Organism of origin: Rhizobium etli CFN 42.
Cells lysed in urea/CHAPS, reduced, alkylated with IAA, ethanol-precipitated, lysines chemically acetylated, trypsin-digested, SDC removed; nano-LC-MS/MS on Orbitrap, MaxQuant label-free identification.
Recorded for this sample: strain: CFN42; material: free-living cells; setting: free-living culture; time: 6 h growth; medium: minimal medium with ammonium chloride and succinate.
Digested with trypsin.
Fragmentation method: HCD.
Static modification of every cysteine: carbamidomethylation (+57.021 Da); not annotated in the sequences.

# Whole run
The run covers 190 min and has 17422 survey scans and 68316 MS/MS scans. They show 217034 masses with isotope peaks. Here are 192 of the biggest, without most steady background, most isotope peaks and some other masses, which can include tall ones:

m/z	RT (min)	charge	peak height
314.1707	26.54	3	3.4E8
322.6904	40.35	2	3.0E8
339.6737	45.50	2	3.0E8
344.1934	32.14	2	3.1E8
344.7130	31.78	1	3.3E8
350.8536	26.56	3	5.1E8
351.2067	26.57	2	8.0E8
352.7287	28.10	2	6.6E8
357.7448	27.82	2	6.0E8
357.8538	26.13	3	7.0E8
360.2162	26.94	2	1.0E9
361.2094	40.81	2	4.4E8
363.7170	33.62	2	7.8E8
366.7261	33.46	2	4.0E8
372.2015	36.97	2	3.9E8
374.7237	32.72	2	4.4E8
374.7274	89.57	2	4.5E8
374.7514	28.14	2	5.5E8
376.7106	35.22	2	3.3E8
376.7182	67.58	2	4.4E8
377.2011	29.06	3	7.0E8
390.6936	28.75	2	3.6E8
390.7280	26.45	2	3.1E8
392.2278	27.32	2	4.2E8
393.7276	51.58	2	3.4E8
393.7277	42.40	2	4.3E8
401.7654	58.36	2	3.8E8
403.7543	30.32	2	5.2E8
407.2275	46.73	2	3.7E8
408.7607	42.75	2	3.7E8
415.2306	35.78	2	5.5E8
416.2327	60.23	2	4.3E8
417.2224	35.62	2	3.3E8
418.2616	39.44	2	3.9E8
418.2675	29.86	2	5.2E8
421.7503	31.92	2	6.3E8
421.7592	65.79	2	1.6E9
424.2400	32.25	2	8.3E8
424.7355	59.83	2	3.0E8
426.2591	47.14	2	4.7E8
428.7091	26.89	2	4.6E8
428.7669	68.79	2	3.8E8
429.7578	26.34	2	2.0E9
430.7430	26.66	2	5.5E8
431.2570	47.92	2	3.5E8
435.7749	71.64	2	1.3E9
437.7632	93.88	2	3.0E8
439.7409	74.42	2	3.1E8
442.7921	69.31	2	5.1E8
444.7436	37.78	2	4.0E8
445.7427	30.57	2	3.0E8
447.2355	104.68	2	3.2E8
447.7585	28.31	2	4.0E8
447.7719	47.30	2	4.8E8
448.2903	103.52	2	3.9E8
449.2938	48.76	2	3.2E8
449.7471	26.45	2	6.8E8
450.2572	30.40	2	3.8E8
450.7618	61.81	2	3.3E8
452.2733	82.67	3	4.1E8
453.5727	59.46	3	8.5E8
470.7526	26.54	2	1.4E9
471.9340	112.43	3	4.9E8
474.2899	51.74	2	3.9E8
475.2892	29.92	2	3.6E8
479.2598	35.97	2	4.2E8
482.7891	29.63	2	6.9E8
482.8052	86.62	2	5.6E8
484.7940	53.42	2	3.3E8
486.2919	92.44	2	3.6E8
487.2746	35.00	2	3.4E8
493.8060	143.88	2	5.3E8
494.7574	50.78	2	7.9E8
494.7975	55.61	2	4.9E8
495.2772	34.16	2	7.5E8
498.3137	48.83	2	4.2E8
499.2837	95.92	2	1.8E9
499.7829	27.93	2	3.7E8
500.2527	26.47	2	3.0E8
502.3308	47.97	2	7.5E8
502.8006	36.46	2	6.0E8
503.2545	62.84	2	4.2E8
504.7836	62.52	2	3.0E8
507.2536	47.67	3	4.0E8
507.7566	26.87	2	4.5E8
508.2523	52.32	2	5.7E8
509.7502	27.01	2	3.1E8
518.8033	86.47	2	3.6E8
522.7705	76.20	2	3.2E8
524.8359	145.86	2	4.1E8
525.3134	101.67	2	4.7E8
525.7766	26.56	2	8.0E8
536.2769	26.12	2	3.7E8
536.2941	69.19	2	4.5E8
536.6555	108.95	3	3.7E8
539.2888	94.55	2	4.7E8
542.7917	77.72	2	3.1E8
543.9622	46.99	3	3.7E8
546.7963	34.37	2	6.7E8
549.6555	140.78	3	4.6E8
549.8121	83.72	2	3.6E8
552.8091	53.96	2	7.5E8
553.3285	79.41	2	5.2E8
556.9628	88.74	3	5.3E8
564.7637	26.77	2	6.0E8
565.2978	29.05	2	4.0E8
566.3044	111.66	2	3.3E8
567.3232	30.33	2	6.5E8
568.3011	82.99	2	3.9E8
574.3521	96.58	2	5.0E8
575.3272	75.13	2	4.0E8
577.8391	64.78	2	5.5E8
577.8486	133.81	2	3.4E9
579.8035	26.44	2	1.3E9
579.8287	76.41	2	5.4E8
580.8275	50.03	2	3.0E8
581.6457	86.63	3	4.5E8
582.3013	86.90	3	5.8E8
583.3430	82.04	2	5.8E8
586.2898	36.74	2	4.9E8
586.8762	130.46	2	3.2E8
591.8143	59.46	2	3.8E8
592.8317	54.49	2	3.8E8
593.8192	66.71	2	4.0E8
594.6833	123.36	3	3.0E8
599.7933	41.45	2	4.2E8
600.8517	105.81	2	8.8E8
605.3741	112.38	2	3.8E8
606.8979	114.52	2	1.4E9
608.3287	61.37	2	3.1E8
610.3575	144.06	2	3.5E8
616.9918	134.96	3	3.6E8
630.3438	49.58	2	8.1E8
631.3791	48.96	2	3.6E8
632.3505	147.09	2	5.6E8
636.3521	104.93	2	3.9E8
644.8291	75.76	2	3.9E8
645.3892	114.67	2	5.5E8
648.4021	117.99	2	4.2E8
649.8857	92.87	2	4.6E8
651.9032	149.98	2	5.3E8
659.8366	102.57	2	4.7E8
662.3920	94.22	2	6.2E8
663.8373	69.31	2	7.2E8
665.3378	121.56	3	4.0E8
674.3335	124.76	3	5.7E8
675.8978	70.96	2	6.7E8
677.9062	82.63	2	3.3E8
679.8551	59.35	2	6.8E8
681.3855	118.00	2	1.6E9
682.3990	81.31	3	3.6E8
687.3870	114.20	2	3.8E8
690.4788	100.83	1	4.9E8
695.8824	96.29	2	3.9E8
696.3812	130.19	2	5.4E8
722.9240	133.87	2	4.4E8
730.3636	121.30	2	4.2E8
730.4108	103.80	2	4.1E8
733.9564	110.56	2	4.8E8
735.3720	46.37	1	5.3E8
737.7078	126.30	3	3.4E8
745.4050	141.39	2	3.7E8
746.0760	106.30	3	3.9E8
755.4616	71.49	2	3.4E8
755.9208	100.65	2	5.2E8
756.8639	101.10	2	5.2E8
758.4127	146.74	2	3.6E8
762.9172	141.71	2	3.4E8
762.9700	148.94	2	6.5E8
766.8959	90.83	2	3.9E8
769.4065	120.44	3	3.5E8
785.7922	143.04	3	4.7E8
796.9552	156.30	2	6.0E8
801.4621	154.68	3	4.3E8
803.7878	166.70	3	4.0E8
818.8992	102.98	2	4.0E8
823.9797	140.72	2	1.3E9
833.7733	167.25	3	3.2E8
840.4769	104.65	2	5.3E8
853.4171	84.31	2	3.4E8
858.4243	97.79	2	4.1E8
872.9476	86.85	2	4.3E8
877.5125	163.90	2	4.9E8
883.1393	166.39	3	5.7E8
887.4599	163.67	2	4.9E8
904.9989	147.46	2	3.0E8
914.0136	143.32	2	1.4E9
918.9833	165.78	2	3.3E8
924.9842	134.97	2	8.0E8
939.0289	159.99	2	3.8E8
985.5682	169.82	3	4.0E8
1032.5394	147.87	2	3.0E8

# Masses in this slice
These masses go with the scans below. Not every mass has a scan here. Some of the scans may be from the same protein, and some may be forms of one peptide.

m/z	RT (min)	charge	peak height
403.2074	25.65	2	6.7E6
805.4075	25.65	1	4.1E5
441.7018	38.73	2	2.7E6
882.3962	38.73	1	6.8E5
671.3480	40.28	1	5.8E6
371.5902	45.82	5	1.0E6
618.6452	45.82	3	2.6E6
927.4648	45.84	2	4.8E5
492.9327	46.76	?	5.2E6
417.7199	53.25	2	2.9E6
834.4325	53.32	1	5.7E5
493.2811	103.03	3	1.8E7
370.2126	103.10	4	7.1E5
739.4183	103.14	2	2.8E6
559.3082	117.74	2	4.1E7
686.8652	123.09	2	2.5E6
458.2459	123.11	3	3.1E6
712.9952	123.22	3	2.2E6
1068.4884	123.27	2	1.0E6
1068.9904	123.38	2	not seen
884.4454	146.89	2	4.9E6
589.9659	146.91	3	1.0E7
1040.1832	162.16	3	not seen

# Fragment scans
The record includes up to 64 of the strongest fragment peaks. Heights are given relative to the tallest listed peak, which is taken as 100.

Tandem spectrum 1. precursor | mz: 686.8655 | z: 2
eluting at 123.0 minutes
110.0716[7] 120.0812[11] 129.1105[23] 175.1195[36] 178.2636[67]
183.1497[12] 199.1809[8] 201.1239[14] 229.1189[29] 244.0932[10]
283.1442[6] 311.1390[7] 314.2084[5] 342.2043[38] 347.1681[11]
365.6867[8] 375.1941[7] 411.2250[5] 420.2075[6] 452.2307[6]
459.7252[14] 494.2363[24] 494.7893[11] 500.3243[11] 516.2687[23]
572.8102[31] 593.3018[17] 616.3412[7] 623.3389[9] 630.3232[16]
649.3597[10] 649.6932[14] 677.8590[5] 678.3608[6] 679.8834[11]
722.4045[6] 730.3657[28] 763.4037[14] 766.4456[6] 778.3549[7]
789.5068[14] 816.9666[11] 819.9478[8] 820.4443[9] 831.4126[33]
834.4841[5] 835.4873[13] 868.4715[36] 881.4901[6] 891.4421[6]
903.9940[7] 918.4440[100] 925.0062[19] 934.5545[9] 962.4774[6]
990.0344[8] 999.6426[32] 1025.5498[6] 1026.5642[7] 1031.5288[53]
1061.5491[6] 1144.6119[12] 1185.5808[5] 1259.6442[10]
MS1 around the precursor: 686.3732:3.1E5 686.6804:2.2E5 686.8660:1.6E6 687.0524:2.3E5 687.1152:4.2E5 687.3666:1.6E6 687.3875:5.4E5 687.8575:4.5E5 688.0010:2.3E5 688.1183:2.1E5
Match: IDILSTHVFGDR - 0.99
From: Magnesium transport protein CorA (corAch, Q2KBW5)
Fragment matches: 918.4440 = y(8), 1031.5288 = y(9), 342.2043 = b(3), 175.1195 = y(1), 831.4126 = y(7), 572.8102 = y(10)++, 229.1189 = b(2), 730.3657 = y(6), 494.2363 = y(4), 516.2687 = y(9)++, 593.3018 = y(5), 630.3232 = y(11)++, 201.1239 = a(2), 459.7252 = y(8)++, 1144.6119 = y(10), 347.1681 = y(3), 120.0812 = immonium F, 1259.6442 = y(11), 365.6867 = y(6)++, 110.0716 = immonium H, 1026.5642 = b(9), 678.3608 = parent-H2O++ 13C, 314.2084 = a(3), 677.8590 = parent-H2O++

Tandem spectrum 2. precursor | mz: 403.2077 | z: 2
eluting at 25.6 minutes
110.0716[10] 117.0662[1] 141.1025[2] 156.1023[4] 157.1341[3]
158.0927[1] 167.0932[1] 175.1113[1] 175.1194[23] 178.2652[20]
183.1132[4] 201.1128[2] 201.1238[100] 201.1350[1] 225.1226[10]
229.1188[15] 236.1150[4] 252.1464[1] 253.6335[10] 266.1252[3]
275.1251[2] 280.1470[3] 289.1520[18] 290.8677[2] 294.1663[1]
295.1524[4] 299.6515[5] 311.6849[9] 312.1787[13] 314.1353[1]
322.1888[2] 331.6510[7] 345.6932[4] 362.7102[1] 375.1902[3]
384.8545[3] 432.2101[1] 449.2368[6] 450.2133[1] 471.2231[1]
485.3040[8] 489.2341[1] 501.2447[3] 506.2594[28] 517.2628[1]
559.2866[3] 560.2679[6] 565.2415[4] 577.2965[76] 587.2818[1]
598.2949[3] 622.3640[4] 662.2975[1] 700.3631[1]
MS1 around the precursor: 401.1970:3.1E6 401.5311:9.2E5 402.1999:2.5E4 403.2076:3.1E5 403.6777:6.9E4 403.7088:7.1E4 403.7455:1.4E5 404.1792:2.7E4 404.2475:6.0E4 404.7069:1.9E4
Match: DIAGHHR - 0.99
From: Magnesium transport protein CorA (corAch, Q2KBW5)
Fragment matches: 201.1238 = a(2), 577.2965 = y(5), 506.2594 = y(4), 175.1194 = y(1), 289.1520 = y(5)++, 229.1188 = b(2), 312.1787 = y(2), 110.0716 = immonium H, 253.6335 = y(4)++, 449.2368 = y(3), 560.2679 = y(5)-NH3, 345.6932 = y(6)++, 295.1524 = y(2)-NH3, 266.1252 = internal AGH, 275.1251 = internal HH, 158.0927 = y(1)-NH3, 489.2341 = y(4)-NH3, 294.1663 = y(2)-H2O, 432.2101 = y(3)-NH3

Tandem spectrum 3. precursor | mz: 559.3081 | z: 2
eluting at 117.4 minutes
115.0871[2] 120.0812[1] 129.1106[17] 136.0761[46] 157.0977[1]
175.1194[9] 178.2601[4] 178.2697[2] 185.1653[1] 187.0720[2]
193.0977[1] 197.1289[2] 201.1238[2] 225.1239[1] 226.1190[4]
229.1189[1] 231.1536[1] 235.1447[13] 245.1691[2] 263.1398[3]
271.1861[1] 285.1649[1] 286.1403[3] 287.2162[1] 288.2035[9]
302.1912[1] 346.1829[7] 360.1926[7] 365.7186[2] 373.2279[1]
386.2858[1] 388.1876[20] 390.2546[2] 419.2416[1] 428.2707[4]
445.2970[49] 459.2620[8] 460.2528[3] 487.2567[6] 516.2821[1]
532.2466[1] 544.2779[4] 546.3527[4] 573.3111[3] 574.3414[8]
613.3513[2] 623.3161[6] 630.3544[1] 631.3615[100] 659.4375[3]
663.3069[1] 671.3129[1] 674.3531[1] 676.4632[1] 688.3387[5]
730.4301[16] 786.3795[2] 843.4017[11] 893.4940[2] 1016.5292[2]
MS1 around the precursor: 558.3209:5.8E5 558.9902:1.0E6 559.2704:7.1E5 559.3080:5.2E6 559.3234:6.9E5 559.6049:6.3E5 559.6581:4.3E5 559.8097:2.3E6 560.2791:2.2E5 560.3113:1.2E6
Match: VTNREGVNAR via the M+2 peak - 0.55
From: Hemolysin protein (tlyA, Q2KBR4), if the peptide is right
Fragment matches: 175.1194 = y(1), 459.2620 = y(4), 360.1926 = y(3), 1016.5292 = y(9), 201.1238 = b(2), 516.2821 = y(5)

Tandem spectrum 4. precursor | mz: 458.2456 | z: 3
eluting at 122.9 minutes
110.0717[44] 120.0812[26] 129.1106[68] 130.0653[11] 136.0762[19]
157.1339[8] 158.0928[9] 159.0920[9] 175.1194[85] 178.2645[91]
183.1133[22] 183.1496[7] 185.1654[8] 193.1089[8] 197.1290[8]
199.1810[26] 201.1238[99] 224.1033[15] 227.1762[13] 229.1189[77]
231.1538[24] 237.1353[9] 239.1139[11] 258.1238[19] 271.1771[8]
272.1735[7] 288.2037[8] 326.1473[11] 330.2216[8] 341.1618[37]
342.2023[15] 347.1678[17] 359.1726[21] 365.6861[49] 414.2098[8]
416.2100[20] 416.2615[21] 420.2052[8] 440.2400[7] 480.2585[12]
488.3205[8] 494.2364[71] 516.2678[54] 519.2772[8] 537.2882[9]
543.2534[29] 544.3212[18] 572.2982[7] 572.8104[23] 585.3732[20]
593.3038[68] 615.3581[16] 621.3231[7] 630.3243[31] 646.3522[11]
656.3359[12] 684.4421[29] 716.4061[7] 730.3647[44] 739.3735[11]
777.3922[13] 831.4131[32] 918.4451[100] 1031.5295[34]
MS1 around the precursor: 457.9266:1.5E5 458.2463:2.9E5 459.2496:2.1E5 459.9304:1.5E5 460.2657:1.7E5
Same neutral mass as scan 1, in a different charge state and at about the same time. Shared peaks include scan 1's y(6), y(6)++, y(7), y(8), y(9), y(9)++, y(10)++ and y(11)++.
Match: IDILSTHVFGDR - 0.99
From: Magnesium transport protein CorA (corAch, Q2KBW5)
Fragment matches: 918.4451 = y(8), 201.1238 = a(2), 175.1194 = y(1), 229.1189 = b(2), 494.2364 = y(4), 593.3038 = y(5), 516.2678 = y(9)++, 365.6861 = y(6)++, 110.0717 = immonium H, 730.3647 = y(6), 1031.5295 = y(9), 831.4131 = y(7), 630.3243 = y(11)++, 120.0812 = immonium F, 199.1810 = internal IL-CO, 572.8104 = y(10)++, 416.2100 = y(7)++, 347.1678 = y(3), 342.2023 = b(3), 227.1762 = internal IL, 239.1139 = internal TH, 326.1473 = internal STH, 158.0928 = y(1)-NH3, 237.1353 = internal HV, 621.3231 = y(11)-H2O++

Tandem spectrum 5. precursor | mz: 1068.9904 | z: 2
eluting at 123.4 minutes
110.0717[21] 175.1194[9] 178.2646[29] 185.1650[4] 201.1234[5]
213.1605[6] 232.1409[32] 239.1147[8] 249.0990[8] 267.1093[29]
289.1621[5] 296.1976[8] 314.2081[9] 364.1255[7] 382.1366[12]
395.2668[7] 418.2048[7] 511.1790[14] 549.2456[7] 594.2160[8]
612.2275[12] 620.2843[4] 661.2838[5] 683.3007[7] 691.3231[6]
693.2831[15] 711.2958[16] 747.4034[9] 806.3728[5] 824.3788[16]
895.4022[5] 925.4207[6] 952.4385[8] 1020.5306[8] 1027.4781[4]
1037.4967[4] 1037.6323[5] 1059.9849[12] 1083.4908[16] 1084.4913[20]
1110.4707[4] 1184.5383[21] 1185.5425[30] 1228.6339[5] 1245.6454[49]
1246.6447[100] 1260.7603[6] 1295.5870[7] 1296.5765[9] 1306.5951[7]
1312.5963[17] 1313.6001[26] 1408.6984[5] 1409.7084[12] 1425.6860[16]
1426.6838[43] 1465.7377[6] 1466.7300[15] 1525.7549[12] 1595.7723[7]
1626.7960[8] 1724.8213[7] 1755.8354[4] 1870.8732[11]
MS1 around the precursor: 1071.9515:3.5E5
Match: HEDETVLQTGTSFAAMADGR via the M+1 peak - 0.99
From: Hypothetical conserved protein (RHE_CH00454, Q2KD11)
Fragment matches: 1426.6838 = y(14) 13C, 232.1409 = y(2), 1185.5425 = y(12) 13C, 267.1093 = b(2), 1313.6001 = y(13) 13C, 110.0717 = immonium H, 1184.5383 = y(12), 1084.4913 = y(11) 13C, 1312.5963 = y(13), 711.2958 = b(6), 1425.6860 = y(14), 1083.4908 = y(11), 824.3788 = b(7), 693.2831 = b(6)-H2O, 511.1790 = b(4), 1059.9849 = parent-NH3++, 382.1366 = b(3), 612.2275 = b(5), 175.1194 = y(1), 314.2081 = internal TVL, 594.2160 = b(5)-H2O, 239.1147 = a(2), 296.1976 = internal TVL-H2O, 249.0990 = b(2)-H2O, 952.4385 = b(8), 364.1255 = b(3)-H2O, 549.2456 = y(5), 418.2048 = y(4), 683.3007 = a(6), 213.1605 = internal VL, 691.3231 = y(7), 925.4207 = y(9), 806.3728 = b(7)-H2O, 895.4022 = b(17)++, 201.1234 = internal TV, 620.2843 = y(6), 185.1650 = internal VL-CO

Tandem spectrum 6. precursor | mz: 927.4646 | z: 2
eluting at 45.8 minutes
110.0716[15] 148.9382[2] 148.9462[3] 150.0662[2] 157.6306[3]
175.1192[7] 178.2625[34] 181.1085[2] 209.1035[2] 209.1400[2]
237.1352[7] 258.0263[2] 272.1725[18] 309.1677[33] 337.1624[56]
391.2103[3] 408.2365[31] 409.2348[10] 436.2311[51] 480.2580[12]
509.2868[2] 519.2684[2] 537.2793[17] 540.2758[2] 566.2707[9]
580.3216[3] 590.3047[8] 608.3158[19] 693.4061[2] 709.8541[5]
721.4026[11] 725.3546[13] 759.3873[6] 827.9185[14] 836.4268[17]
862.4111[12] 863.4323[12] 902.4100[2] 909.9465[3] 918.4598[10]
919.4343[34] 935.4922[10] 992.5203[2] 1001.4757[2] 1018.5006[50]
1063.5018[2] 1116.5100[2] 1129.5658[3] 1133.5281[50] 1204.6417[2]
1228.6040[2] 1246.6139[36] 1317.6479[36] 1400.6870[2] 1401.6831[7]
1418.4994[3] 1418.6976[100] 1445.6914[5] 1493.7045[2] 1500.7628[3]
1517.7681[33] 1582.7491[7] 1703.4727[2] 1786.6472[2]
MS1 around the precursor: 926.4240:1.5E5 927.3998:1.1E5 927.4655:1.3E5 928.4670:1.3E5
Match: GAAHVTAIDVGHGQMHPR - 0.99
From: Hemolysin protein (tlyA, Q2KBR4)
Fragment matches: 1418.6976 = y(13), 337.1624 = b(4), 436.2311 = b(5), 1018.5006 = y(9), 1133.5281 = y(10), 1317.6479 = y(12), 1246.6139 = y(11), 919.4343 = y(8), 1517.7681 = y(14), 309.1677 = a(4), 408.2365 = a(5), 608.3158 = b(7), 272.1725 = y(2), 537.2793 = b(6), 836.4268 = b(9), 110.0716 = immonium H, 827.9185 = y(15)++, 725.3546 = y(6), 862.4111 = y(7), 863.4323 = y(16)++, 721.4026 = b(8), 409.2348 = y(3), 918.4598 = parent-H2O++, 935.4922 = b(10), 590.3047 = b(7)-H2O, 237.1352 = internal HV, 175.1192 = y(1), 1582.7491 = b(16), 1401.6831 = y(13)-NH3, 759.3873 = y(14)++, 1445.6914 = b(15), 709.8541 = y(13)++, 580.3216 = a(7), 1400.6870 = y(13)-H2O, 509.2868 = a(6), 519.2684 = b(6)-H2O, 209.1035 = internal AH, 1116.5100 = y(10)-NH3, 209.1400 = internal HV-CO, 992.5203 = b(11), 1228.6040 = y(11)-H2O, 1001.4757 = y(9)-NH3, 902.4100 = y(8)-NH3, 540.2758 = y(4), 693.4061 = a(8), 181.1085 = internal AH-CO

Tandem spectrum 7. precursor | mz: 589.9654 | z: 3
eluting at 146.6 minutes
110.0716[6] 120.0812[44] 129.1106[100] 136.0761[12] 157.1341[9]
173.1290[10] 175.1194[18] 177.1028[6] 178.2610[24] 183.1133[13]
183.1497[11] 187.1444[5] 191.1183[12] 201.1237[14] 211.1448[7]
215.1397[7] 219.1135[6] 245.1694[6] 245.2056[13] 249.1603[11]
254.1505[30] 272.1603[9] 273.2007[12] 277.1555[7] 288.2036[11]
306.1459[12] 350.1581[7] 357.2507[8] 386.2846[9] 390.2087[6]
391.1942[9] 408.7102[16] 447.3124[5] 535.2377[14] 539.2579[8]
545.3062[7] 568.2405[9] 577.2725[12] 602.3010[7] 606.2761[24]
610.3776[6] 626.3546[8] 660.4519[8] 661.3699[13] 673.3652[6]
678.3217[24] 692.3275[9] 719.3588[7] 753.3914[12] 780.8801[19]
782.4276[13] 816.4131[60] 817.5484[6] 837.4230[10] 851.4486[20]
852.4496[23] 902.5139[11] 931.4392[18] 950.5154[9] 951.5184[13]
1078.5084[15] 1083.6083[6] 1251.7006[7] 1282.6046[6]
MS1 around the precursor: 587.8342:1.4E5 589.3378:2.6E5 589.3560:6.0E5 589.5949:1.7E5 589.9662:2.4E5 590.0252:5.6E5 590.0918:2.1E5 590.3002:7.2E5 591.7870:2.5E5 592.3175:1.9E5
Match: LSAITGFFDPLAGQHHG - 0.99
From: Hypothetical conserved protein (RHE_CH00454, Q2KD11)
Fragment matches: 816.4131 = y(8), 120.0812 = immonium F, 254.1505 = b(3)-H2O, 606.2761 = y(6), 931.4392 = y(9), 408.7102 = y(8)++, 1078.5084 = y(10), 535.2377 = y(5), 201.1237 = b(2), 183.1133 = b(2)-H2O, 306.1459 = internal TGF, 173.1290 = a(2), 692.3275 = y(13)++, 272.1603 = b(3), 719.3588 = y(7), 350.1581 = y(3), 110.0716 = immonium H, 1282.6046 = y(12)

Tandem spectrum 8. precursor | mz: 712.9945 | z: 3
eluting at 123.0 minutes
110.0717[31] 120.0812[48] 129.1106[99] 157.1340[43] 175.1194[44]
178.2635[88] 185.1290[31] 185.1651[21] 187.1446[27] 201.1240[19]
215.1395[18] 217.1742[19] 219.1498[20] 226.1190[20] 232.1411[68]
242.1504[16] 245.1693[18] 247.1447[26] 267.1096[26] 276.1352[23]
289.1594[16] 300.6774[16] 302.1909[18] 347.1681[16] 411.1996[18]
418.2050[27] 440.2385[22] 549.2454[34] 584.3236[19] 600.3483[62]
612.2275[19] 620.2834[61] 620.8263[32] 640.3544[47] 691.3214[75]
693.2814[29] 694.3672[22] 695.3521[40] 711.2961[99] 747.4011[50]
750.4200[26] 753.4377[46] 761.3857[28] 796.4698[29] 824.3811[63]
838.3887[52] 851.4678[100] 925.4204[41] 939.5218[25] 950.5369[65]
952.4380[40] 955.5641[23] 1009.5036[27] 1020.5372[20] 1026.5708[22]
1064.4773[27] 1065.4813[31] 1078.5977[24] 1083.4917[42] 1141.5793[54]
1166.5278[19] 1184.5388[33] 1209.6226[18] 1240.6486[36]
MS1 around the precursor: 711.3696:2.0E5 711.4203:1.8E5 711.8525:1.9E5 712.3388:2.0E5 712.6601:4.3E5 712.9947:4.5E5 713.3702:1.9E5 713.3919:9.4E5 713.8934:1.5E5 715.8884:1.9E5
Match: HEDETVLQTGTSFAAMADGR via the M+1 peak - 0.99
From: Hypothetical conserved protein (RHE_CH00454, Q2KD11)
Fragment matches: 711.2961 = b(6), 691.3214 = y(7), 232.1411 = y(2), 824.3811 = b(7), 620.2834 = y(6), 838.3887 = y(8), 120.0812 = immonium F, 175.1194 = y(1), 1083.4917 = y(11), 925.4204 = y(9), 952.4380 = b(8), 549.2454 = y(5), 1184.5388 = y(12), 110.0717 = immonium H, 1065.4813 = y(11)-H2O, 693.2814 = b(6)-H2O, 418.2050 = y(4), 267.1096 = b(2), 612.2275 = b(5), 1166.5278 = y(12)-H2O, 347.1681 = y(3)

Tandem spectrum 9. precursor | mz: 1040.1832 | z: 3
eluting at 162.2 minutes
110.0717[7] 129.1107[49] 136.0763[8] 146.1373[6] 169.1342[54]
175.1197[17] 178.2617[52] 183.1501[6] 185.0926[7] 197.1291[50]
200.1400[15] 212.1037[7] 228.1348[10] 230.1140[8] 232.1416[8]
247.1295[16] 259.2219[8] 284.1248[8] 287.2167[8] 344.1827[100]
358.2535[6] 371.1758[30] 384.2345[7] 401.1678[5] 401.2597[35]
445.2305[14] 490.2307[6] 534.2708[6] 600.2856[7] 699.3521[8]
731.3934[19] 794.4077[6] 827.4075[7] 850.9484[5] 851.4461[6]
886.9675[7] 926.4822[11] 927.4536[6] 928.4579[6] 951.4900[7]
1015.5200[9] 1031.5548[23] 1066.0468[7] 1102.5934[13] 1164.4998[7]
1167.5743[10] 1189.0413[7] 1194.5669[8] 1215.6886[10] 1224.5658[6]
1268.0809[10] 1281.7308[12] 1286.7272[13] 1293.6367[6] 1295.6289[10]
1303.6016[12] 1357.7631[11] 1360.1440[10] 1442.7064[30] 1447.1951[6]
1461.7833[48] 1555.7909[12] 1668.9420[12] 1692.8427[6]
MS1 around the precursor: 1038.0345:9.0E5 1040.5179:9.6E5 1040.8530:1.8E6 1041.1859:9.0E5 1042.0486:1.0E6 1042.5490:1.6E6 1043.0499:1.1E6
Match: CPIGTAVQVLPHIADQAEGATQVSETTPVE - 0.90
From: Hypothetical conserved protein (RHE_PF00470, Q2JYH6)
Fragment matches: 344.1827 = y(3), 371.1758 = b(3), 247.1295 = y(2), 445.2305 = y(4), 1555.7909 = b(15)-NH3, 926.4822 = b(9), 230.1140 = internal GTA, 699.3521 = b(7), 212.1037 = internal GTA-H2O, 827.4075 = b(8), 600.2856 = b(6), 110.0717 = immonium H, 851.4461 = b(16)++ 13C, 534.2708 = internal PHIAD, 850.9484 = b(16)++

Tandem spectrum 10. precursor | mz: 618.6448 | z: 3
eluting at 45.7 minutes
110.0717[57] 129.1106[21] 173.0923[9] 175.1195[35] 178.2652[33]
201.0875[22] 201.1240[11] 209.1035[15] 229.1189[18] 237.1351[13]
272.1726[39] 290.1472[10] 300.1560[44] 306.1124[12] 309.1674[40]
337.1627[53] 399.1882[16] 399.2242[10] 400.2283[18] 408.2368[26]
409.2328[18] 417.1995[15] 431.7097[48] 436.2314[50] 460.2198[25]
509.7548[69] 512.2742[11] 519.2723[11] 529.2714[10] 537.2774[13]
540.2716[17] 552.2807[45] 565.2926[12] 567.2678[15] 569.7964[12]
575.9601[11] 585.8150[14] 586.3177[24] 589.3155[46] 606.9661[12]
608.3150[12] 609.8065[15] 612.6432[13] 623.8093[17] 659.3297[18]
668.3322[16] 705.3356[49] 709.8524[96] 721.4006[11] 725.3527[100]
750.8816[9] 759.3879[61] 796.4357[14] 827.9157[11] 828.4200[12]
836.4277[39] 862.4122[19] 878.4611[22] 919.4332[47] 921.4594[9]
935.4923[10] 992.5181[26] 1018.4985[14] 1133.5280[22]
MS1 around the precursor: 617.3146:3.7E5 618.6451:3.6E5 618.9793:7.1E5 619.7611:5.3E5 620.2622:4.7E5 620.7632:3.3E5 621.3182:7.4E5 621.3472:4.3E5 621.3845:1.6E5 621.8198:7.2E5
Same neutral mass as scan 6, at another charge and at about the same time. The peaks in common include that scan's y(6), y(7), y(8), y(9), y(10), y(13)++, y(14)++ and y(15)++.
Match: GAAHVTAIDVGHGQMHPR - 0.99
From: Hemolysin protein (tlyA, Q2KBR4)
Fragment matches: 725.3527 = y(6), 709.8524 = y(13)++, 509.7548 = y(9)++, 759.3879 = y(14)++, 110.0717 = immonium H, 337.1627 = b(4), 436.2314 = b(5), 431.7097 = y(7)++, 919.4332 = y(8), 552.2807 = y(15)+++, 300.1560 = internal AID, 309.1674 = a(4), 272.1726 = y(2), 836.4277 = b(9), 175.1195 = y(1), 992.5181 = b(11), 408.2368 = a(5), 460.2198 = y(8)++, 1133.5280 = y(10), 862.4122 = y(7), 659.3297 = y(12)++, 409.2328 = y(3), 229.1189 = internal ID, 540.2716 = y(4), 623.8093 = y(11)++, 668.3322 = y(5), 209.1035 = internal AH, 567.2678 = y(10)++, 1018.4985 = y(9), 237.1351 = internal HV, 537.2774 = b(6), 612.6432 = parent-H2O+++, 828.4200 = y(15)++ 13C, 565.2926 = b(12)++, 608.3150 = b(7), 575.9601 = y(16)+++, 721.4006 = b(8), 519.2723 = b(6)-H2O, 827.9157 = y(15)++, 201.1240 = internal VT, 935.4923 = b(10), 399.2242 = internal AIDV, 173.0923 = internal TA

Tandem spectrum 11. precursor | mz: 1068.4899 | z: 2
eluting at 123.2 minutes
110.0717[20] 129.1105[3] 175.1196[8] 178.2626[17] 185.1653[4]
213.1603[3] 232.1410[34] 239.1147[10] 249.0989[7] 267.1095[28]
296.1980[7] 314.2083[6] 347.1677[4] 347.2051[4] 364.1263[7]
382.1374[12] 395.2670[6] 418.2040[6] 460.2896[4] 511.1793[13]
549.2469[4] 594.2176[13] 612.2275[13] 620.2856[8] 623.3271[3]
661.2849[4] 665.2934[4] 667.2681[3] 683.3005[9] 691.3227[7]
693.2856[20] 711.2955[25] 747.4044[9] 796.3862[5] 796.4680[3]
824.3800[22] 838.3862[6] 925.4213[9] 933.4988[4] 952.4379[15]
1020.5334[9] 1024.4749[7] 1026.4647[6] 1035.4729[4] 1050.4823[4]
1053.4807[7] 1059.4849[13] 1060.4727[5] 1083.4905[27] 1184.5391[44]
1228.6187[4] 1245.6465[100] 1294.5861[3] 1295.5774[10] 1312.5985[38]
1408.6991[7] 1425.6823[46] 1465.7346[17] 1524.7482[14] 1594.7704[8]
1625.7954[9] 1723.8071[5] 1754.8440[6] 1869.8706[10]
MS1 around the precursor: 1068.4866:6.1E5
Match: HEDETVLQTGTSFAAMADGR - 0.99
From: Hypothetical conserved protein (RHE_CH00454, Q2KD11)
Fragment matches: 1425.6823 = y(14), 1184.5391 = y(12), 1312.5985 = y(13), 232.1410 = y(2), 267.1095 = b(2), 1083.4905 = y(11), 711.2955 = b(6), 824.3800 = b(7), 693.2856 = b(6)-H2O, 110.0717 = immonium H, 952.4379 = b(8), 1524.7482 = y(15), 612.2275 = b(5), 1059.4849 = parent-H2O++, 594.2176 = b(5)-H2O, 511.1793 = b(4), 382.1374 = b(3), 239.1147 = a(2), 1869.8706 = y(18), 1295.5774 = y(13)-NH3, 1625.7954 = y(16), 925.4213 = y(9), 683.3005 = a(6), 175.1196 = y(1), 620.2856 = y(6), 1053.4807 = b(9), 691.3227 = y(7), 364.1263 = b(3)-H2O, 249.0989 = b(2)-H2O, 1026.4647 = y(10), 418.2040 = y(4), 838.3862 = y(8), 1754.8440 = y(17), 796.3862 = a(7), 549.2469 = y(5), 347.1677 = y(3), 1035.4729 = b(9)-H2O, 1294.5861 = y(13)-H2O
Further peaks fit a co-eluting peptide: LVTVEEGYPQSSVGTEIATR [z=2] - 213.1603 = b(2), 314.2083 = b(3), 347.2051 = y(3), 460.2896 = y(4), 747.4044 = y(7), 933.4988 = y(9), 1020.5334 = y(10), 1245.6465 = y(12), 1465.7346 = y(14), 1594.7704 = y(15), 1723.8071 = y(16)

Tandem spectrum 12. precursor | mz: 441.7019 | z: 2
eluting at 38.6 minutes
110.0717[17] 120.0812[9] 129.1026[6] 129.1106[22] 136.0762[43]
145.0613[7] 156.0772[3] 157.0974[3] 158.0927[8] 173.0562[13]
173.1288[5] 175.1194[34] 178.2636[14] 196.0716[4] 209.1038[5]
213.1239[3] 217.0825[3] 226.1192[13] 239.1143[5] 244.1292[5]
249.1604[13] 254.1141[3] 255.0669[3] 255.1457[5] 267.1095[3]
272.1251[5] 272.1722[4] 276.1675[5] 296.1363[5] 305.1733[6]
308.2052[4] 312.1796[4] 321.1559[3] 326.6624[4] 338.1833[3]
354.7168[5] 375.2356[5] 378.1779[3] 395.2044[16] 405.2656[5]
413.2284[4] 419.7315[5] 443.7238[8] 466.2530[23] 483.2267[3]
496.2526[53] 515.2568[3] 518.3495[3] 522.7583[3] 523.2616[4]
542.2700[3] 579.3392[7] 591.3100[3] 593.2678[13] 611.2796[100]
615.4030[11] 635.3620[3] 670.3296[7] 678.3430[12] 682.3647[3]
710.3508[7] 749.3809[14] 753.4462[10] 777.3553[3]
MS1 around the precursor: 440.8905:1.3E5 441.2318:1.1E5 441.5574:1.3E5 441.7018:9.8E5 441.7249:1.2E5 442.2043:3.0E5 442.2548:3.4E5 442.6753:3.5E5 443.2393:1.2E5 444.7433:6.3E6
Match: DGVDTGYR - 0.99
From: Hypothetical conserved protein (RHE_PF00470, Q2JYH6)
Fragment matches: 611.2796 = y(5), 496.2526 = y(4), 136.0762 = immonium Y, 175.1194 = y(1), 395.2044 = y(3), 593.2678 = y(5)-H2O, 173.0562 = b(2), 158.0927 = y(1)-NH3, 145.0613 = a(2), 710.3508 = y(6), 129.1026 = internal GV-CO, 244.1292 = a(3), 272.1251 = b(3), 321.1559 = y(2)-NH3, 217.0825 = internal DT, 378.1779 = y(3)-NH3, 338.1833 = y(2), 254.1141 = b(3)-H2O, 157.0974 = internal GV

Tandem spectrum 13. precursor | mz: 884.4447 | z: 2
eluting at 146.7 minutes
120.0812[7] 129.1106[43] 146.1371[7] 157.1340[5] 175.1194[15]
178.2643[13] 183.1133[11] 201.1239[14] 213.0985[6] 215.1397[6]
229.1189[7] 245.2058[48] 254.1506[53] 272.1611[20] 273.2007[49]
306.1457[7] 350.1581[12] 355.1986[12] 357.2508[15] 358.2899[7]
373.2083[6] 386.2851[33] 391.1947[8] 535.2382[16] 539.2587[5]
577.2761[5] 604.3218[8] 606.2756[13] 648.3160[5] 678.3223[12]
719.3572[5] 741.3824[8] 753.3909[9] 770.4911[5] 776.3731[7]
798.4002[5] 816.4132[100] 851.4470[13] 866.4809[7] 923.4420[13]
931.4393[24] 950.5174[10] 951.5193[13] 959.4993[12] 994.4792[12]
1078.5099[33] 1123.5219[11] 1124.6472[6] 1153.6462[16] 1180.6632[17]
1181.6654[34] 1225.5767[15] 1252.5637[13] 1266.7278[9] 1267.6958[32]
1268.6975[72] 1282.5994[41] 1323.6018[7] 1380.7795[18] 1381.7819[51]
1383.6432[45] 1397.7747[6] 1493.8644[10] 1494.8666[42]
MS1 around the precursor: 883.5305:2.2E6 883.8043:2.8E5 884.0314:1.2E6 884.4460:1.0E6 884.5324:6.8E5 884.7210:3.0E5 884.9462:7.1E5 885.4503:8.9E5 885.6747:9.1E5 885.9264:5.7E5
The same neutral mass as scan 7, in a different charge state and at about the same time. The peaks in common include that scan's y(3), y(5), y(6), y(7), y(8), y(9), y(10) and y(12).
Match: LSAITGFFDPLAGQHHG - 0.99
From: Hypothetical conserved protein (RHE_CH00454, Q2KD11)
Fragment matches: 816.4132 = y(8), 254.1506 = b(3)-H2O, 1383.6432 = y(13), 1282.5994 = y(12), 1078.5099 = y(10), 931.4393 = y(9), 272.1611 = b(3), 535.2382 = y(5), 1225.5767 = y(11), 201.1239 = b(2), 606.2756 = y(6), 350.1581 = y(3), 183.1133 = b(2)-H2O, 604.3218 = internal PLAGQH, 306.1457 = internal TGF, 120.0812 = immonium F, 373.2083 = internal SAIT, 213.0985 = y(2), 719.3572 = y(7)

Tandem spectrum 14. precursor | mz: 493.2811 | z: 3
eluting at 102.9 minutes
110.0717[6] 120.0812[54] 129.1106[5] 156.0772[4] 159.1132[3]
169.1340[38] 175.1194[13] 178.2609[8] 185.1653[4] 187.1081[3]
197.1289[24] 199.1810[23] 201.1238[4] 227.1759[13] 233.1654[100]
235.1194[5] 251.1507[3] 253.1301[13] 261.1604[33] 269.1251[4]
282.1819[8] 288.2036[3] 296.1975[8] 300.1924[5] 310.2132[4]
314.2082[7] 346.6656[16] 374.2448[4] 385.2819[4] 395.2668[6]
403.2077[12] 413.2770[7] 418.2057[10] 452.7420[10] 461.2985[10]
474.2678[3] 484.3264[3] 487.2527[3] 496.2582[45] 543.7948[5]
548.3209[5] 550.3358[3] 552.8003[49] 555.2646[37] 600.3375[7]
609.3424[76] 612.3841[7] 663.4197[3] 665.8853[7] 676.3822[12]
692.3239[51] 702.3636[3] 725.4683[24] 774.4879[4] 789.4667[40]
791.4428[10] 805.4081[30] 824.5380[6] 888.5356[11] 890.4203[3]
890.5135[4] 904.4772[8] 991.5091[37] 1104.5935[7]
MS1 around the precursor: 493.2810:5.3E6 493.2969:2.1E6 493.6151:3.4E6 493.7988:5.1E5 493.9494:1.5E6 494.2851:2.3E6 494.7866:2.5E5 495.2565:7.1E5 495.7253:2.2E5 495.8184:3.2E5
Match: FIILSVLHHNER - 0.99
From: Hypothetical conserved protein (RHE_CH00454, Q2KD11)
Fragment matches: 233.1654 = a(2), 609.3424 = y(10)++, 120.0812 = immonium F, 692.3239 = y(5), 552.8003 = y(9)++, 496.2582 = y(8)++, 991.5091 = y(8), 555.2646 = y(4), 261.1604 = b(2), 805.4081 = y(6), 199.1810 = internal II-CO, 346.6656 = y(5)++, 175.1194 = y(1), 227.1759 = internal II, 403.2077 = y(6)++, 452.7420 = y(7)++, 418.2057 = y(3), 904.4772 = y(7), 296.1975 = internal ILS-H2O, 282.1819 = internal LSV-H2O, 314.2082 = internal ILS, 1104.5935 = y(9), 665.8853 = y(11)++, 413.2770 = internal ILSV, 600.3375 = y(10)-H2O++, 110.0717 = immonium H, 543.7948 = y(9)-H2O++, 300.1924 = internal LSV, 374.2448 = b(3), 201.1238 = internal LS, 159.1132 = internal SV-CO, 487.2527 = y(8)-H2O++, 251.1507 = internal LH, 187.1081 = internal SV

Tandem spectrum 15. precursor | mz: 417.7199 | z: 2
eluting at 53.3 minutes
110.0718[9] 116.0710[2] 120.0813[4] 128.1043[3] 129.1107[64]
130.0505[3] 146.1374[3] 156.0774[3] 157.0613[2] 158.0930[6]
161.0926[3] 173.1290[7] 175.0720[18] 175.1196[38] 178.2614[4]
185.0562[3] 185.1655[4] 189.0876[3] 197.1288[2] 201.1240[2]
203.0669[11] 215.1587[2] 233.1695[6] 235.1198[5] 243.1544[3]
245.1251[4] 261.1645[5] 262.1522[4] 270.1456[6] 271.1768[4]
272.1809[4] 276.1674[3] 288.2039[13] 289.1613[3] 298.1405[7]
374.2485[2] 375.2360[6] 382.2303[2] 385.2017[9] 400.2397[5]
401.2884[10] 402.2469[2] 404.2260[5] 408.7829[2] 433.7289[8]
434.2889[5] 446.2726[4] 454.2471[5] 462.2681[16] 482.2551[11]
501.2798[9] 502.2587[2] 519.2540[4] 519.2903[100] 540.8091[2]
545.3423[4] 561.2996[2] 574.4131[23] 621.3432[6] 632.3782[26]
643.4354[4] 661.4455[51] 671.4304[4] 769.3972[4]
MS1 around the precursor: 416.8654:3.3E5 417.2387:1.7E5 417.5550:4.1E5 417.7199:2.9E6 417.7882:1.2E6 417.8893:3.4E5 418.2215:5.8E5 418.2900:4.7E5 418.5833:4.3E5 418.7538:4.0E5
Match: DSLGSLSR - 0.98
From: Magnesium transport protein CorA (corAch, Q2KBW5)
Fragment matches: 519.2903 = y(5), 175.1196 = y(1), 632.3782 = y(6), 175.0720 = a(2), 462.2681 = y(4), 203.0669 = b(2), 501.2798 = y(5)-H2O, 298.1405 = b(3)-H2O, 173.1290 = internal SL-CO, 375.2360 = y(3), 158.0930 = y(1)-NH3, 262.1522 = y(2), 245.1251 = y(2)-NH3, 185.0562 = b(2)-H2O, 201.1240 = internal SL, 502.2587 = y(5)-NH3

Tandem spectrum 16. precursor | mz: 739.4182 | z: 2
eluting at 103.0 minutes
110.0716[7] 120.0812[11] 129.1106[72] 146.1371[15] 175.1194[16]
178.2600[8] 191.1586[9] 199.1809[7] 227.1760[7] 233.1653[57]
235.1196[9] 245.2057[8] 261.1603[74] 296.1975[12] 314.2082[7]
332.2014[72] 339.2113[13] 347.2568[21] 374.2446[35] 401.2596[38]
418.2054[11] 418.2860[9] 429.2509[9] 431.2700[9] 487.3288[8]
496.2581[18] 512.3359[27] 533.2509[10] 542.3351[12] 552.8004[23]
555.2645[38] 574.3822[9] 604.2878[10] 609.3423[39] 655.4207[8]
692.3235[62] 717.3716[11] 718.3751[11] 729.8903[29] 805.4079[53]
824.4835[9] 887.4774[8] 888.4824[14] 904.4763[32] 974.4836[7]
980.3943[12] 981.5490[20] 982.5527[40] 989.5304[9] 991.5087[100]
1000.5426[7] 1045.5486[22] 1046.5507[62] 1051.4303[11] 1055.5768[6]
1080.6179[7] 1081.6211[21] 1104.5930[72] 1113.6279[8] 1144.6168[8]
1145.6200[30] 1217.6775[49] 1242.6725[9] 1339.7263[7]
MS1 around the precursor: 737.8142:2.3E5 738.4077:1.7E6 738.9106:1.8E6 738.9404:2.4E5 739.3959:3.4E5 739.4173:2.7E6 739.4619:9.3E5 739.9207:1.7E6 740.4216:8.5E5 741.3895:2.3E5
Same neutral mass as scan 14, in a different charge state and at about the same time. Shared peaks include that scan's y(5), y(6), y(7), y(8), y(8)++, y(9), y(9)++ and y(10)++.
Match: FIILSVLHHNER - 0.99
From: Hypothetical conserved protein (RHE_CH00454, Q2KD11)
Fragment matches: 991.5087 = y(8), 261.1603 = b(2), 1104.5930 = y(9), 692.3235 = y(5), 233.1653 = a(2), 805.4079 = y(6), 1217.6775 = y(10), 609.3423 = y(10)++, 555.2645 = y(4), 374.2446 = b(3), 904.4763 = y(7), 552.8004 = y(9)++, 496.2581 = y(8)++, 175.1194 = y(1), 296.1975 = internal ILS-H2O, 418.2054 = y(3), 120.0812 = immonium F, 655.4207 = b(6)-H2O, 487.3288 = b(4), 110.0716 = immonium H, 974.4836 = y(8)-NH3, 227.1760 = internal II, 314.2082 = internal ILS, 199.1809 = internal II-CO

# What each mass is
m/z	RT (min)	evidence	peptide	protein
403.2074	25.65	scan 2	DIAGHHR	corAch
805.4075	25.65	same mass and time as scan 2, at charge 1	DIAGHHR	corAch
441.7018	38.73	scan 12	DGVDTGYR	Hypothetical conserved protein (Q2JYH6)
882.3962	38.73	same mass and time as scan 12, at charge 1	DGVDTGYR	Hypothetical conserved protein (Q2JYH6)
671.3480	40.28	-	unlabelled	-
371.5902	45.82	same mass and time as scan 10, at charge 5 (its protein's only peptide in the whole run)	GAAHVTAIDVGHGQMHPR	tlyA (rests on one peptide)
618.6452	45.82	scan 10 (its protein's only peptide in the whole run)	GAAHVTAIDVGHGQMHPR	tlyA (rests on one peptide)
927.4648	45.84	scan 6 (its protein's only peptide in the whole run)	GAAHVTAIDVGHGQMHPR	tlyA (rests on one peptide)
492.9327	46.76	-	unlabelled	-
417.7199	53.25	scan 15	DSLGSLSR	corAch
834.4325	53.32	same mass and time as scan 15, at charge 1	DSLGSLSR	corAch
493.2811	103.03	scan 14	FIILSVLHHNER	Hypothetical conserved protein (Q2KD11)
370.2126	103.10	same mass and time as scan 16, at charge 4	FIILSVLHHNER	Hypothetical conserved protein (Q2KD11)
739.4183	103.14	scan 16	FIILSVLHHNER	Hypothetical conserved protein (Q2KD11)
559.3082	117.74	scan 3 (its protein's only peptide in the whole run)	VTNREGVNAR via the M+2 peak (uncertain)	tlyA, if the peptide is right (rests on one peptide)
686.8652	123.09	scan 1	IDILSTHVFGDR	corAch
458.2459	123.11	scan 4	IDILSTHVFGDR	corAch
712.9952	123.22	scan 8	HEDETVLQTGTSFAAMADGR via the M+1 peak	Hypothetical conserved protein (Q2KD11)
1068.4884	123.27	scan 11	HEDETVLQTGTSFAAMADGR	Hypothetical conserved protein (Q2KD11)
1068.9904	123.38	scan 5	HEDETVLQTGTSFAAMADGR via the M+1 peak	Hypothetical conserved protein (Q2KD11)
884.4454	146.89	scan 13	LSAITGFFDPLAGQHHG	Hypothetical conserved protein (Q2KD11)
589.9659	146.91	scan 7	LSAITGFFDPLAGQHHG	Hypothetical conserved protein (Q2KD11)
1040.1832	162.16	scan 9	CPIGTAVQVLPHIADQAEGATQVSETTPVE	Hypothetical conserved protein (Q2JYH6)

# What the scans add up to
- Scans 1, 2, 4 and 15: 3 peptides of Magnesium transport protein CorA (corAch, Q2KBW5). These scans cover residues 159-170, 187-193 and 200-207 of its 328 residues.
- Scans 5, 7, 8, 11, 13, 14 and 16: 3 peptides of Hypothetical conserved protein (RHE_CH00454, Q2KD11). These scans cover residues 64-75 and 84-120 of its 120 residues.
- Scans 9 and 12: 2 peptides of Hypothetical conserved protein (RHE_PF00470, Q2JYH6). These scans cover residues 155-162 and 195-224 of its 224 residues.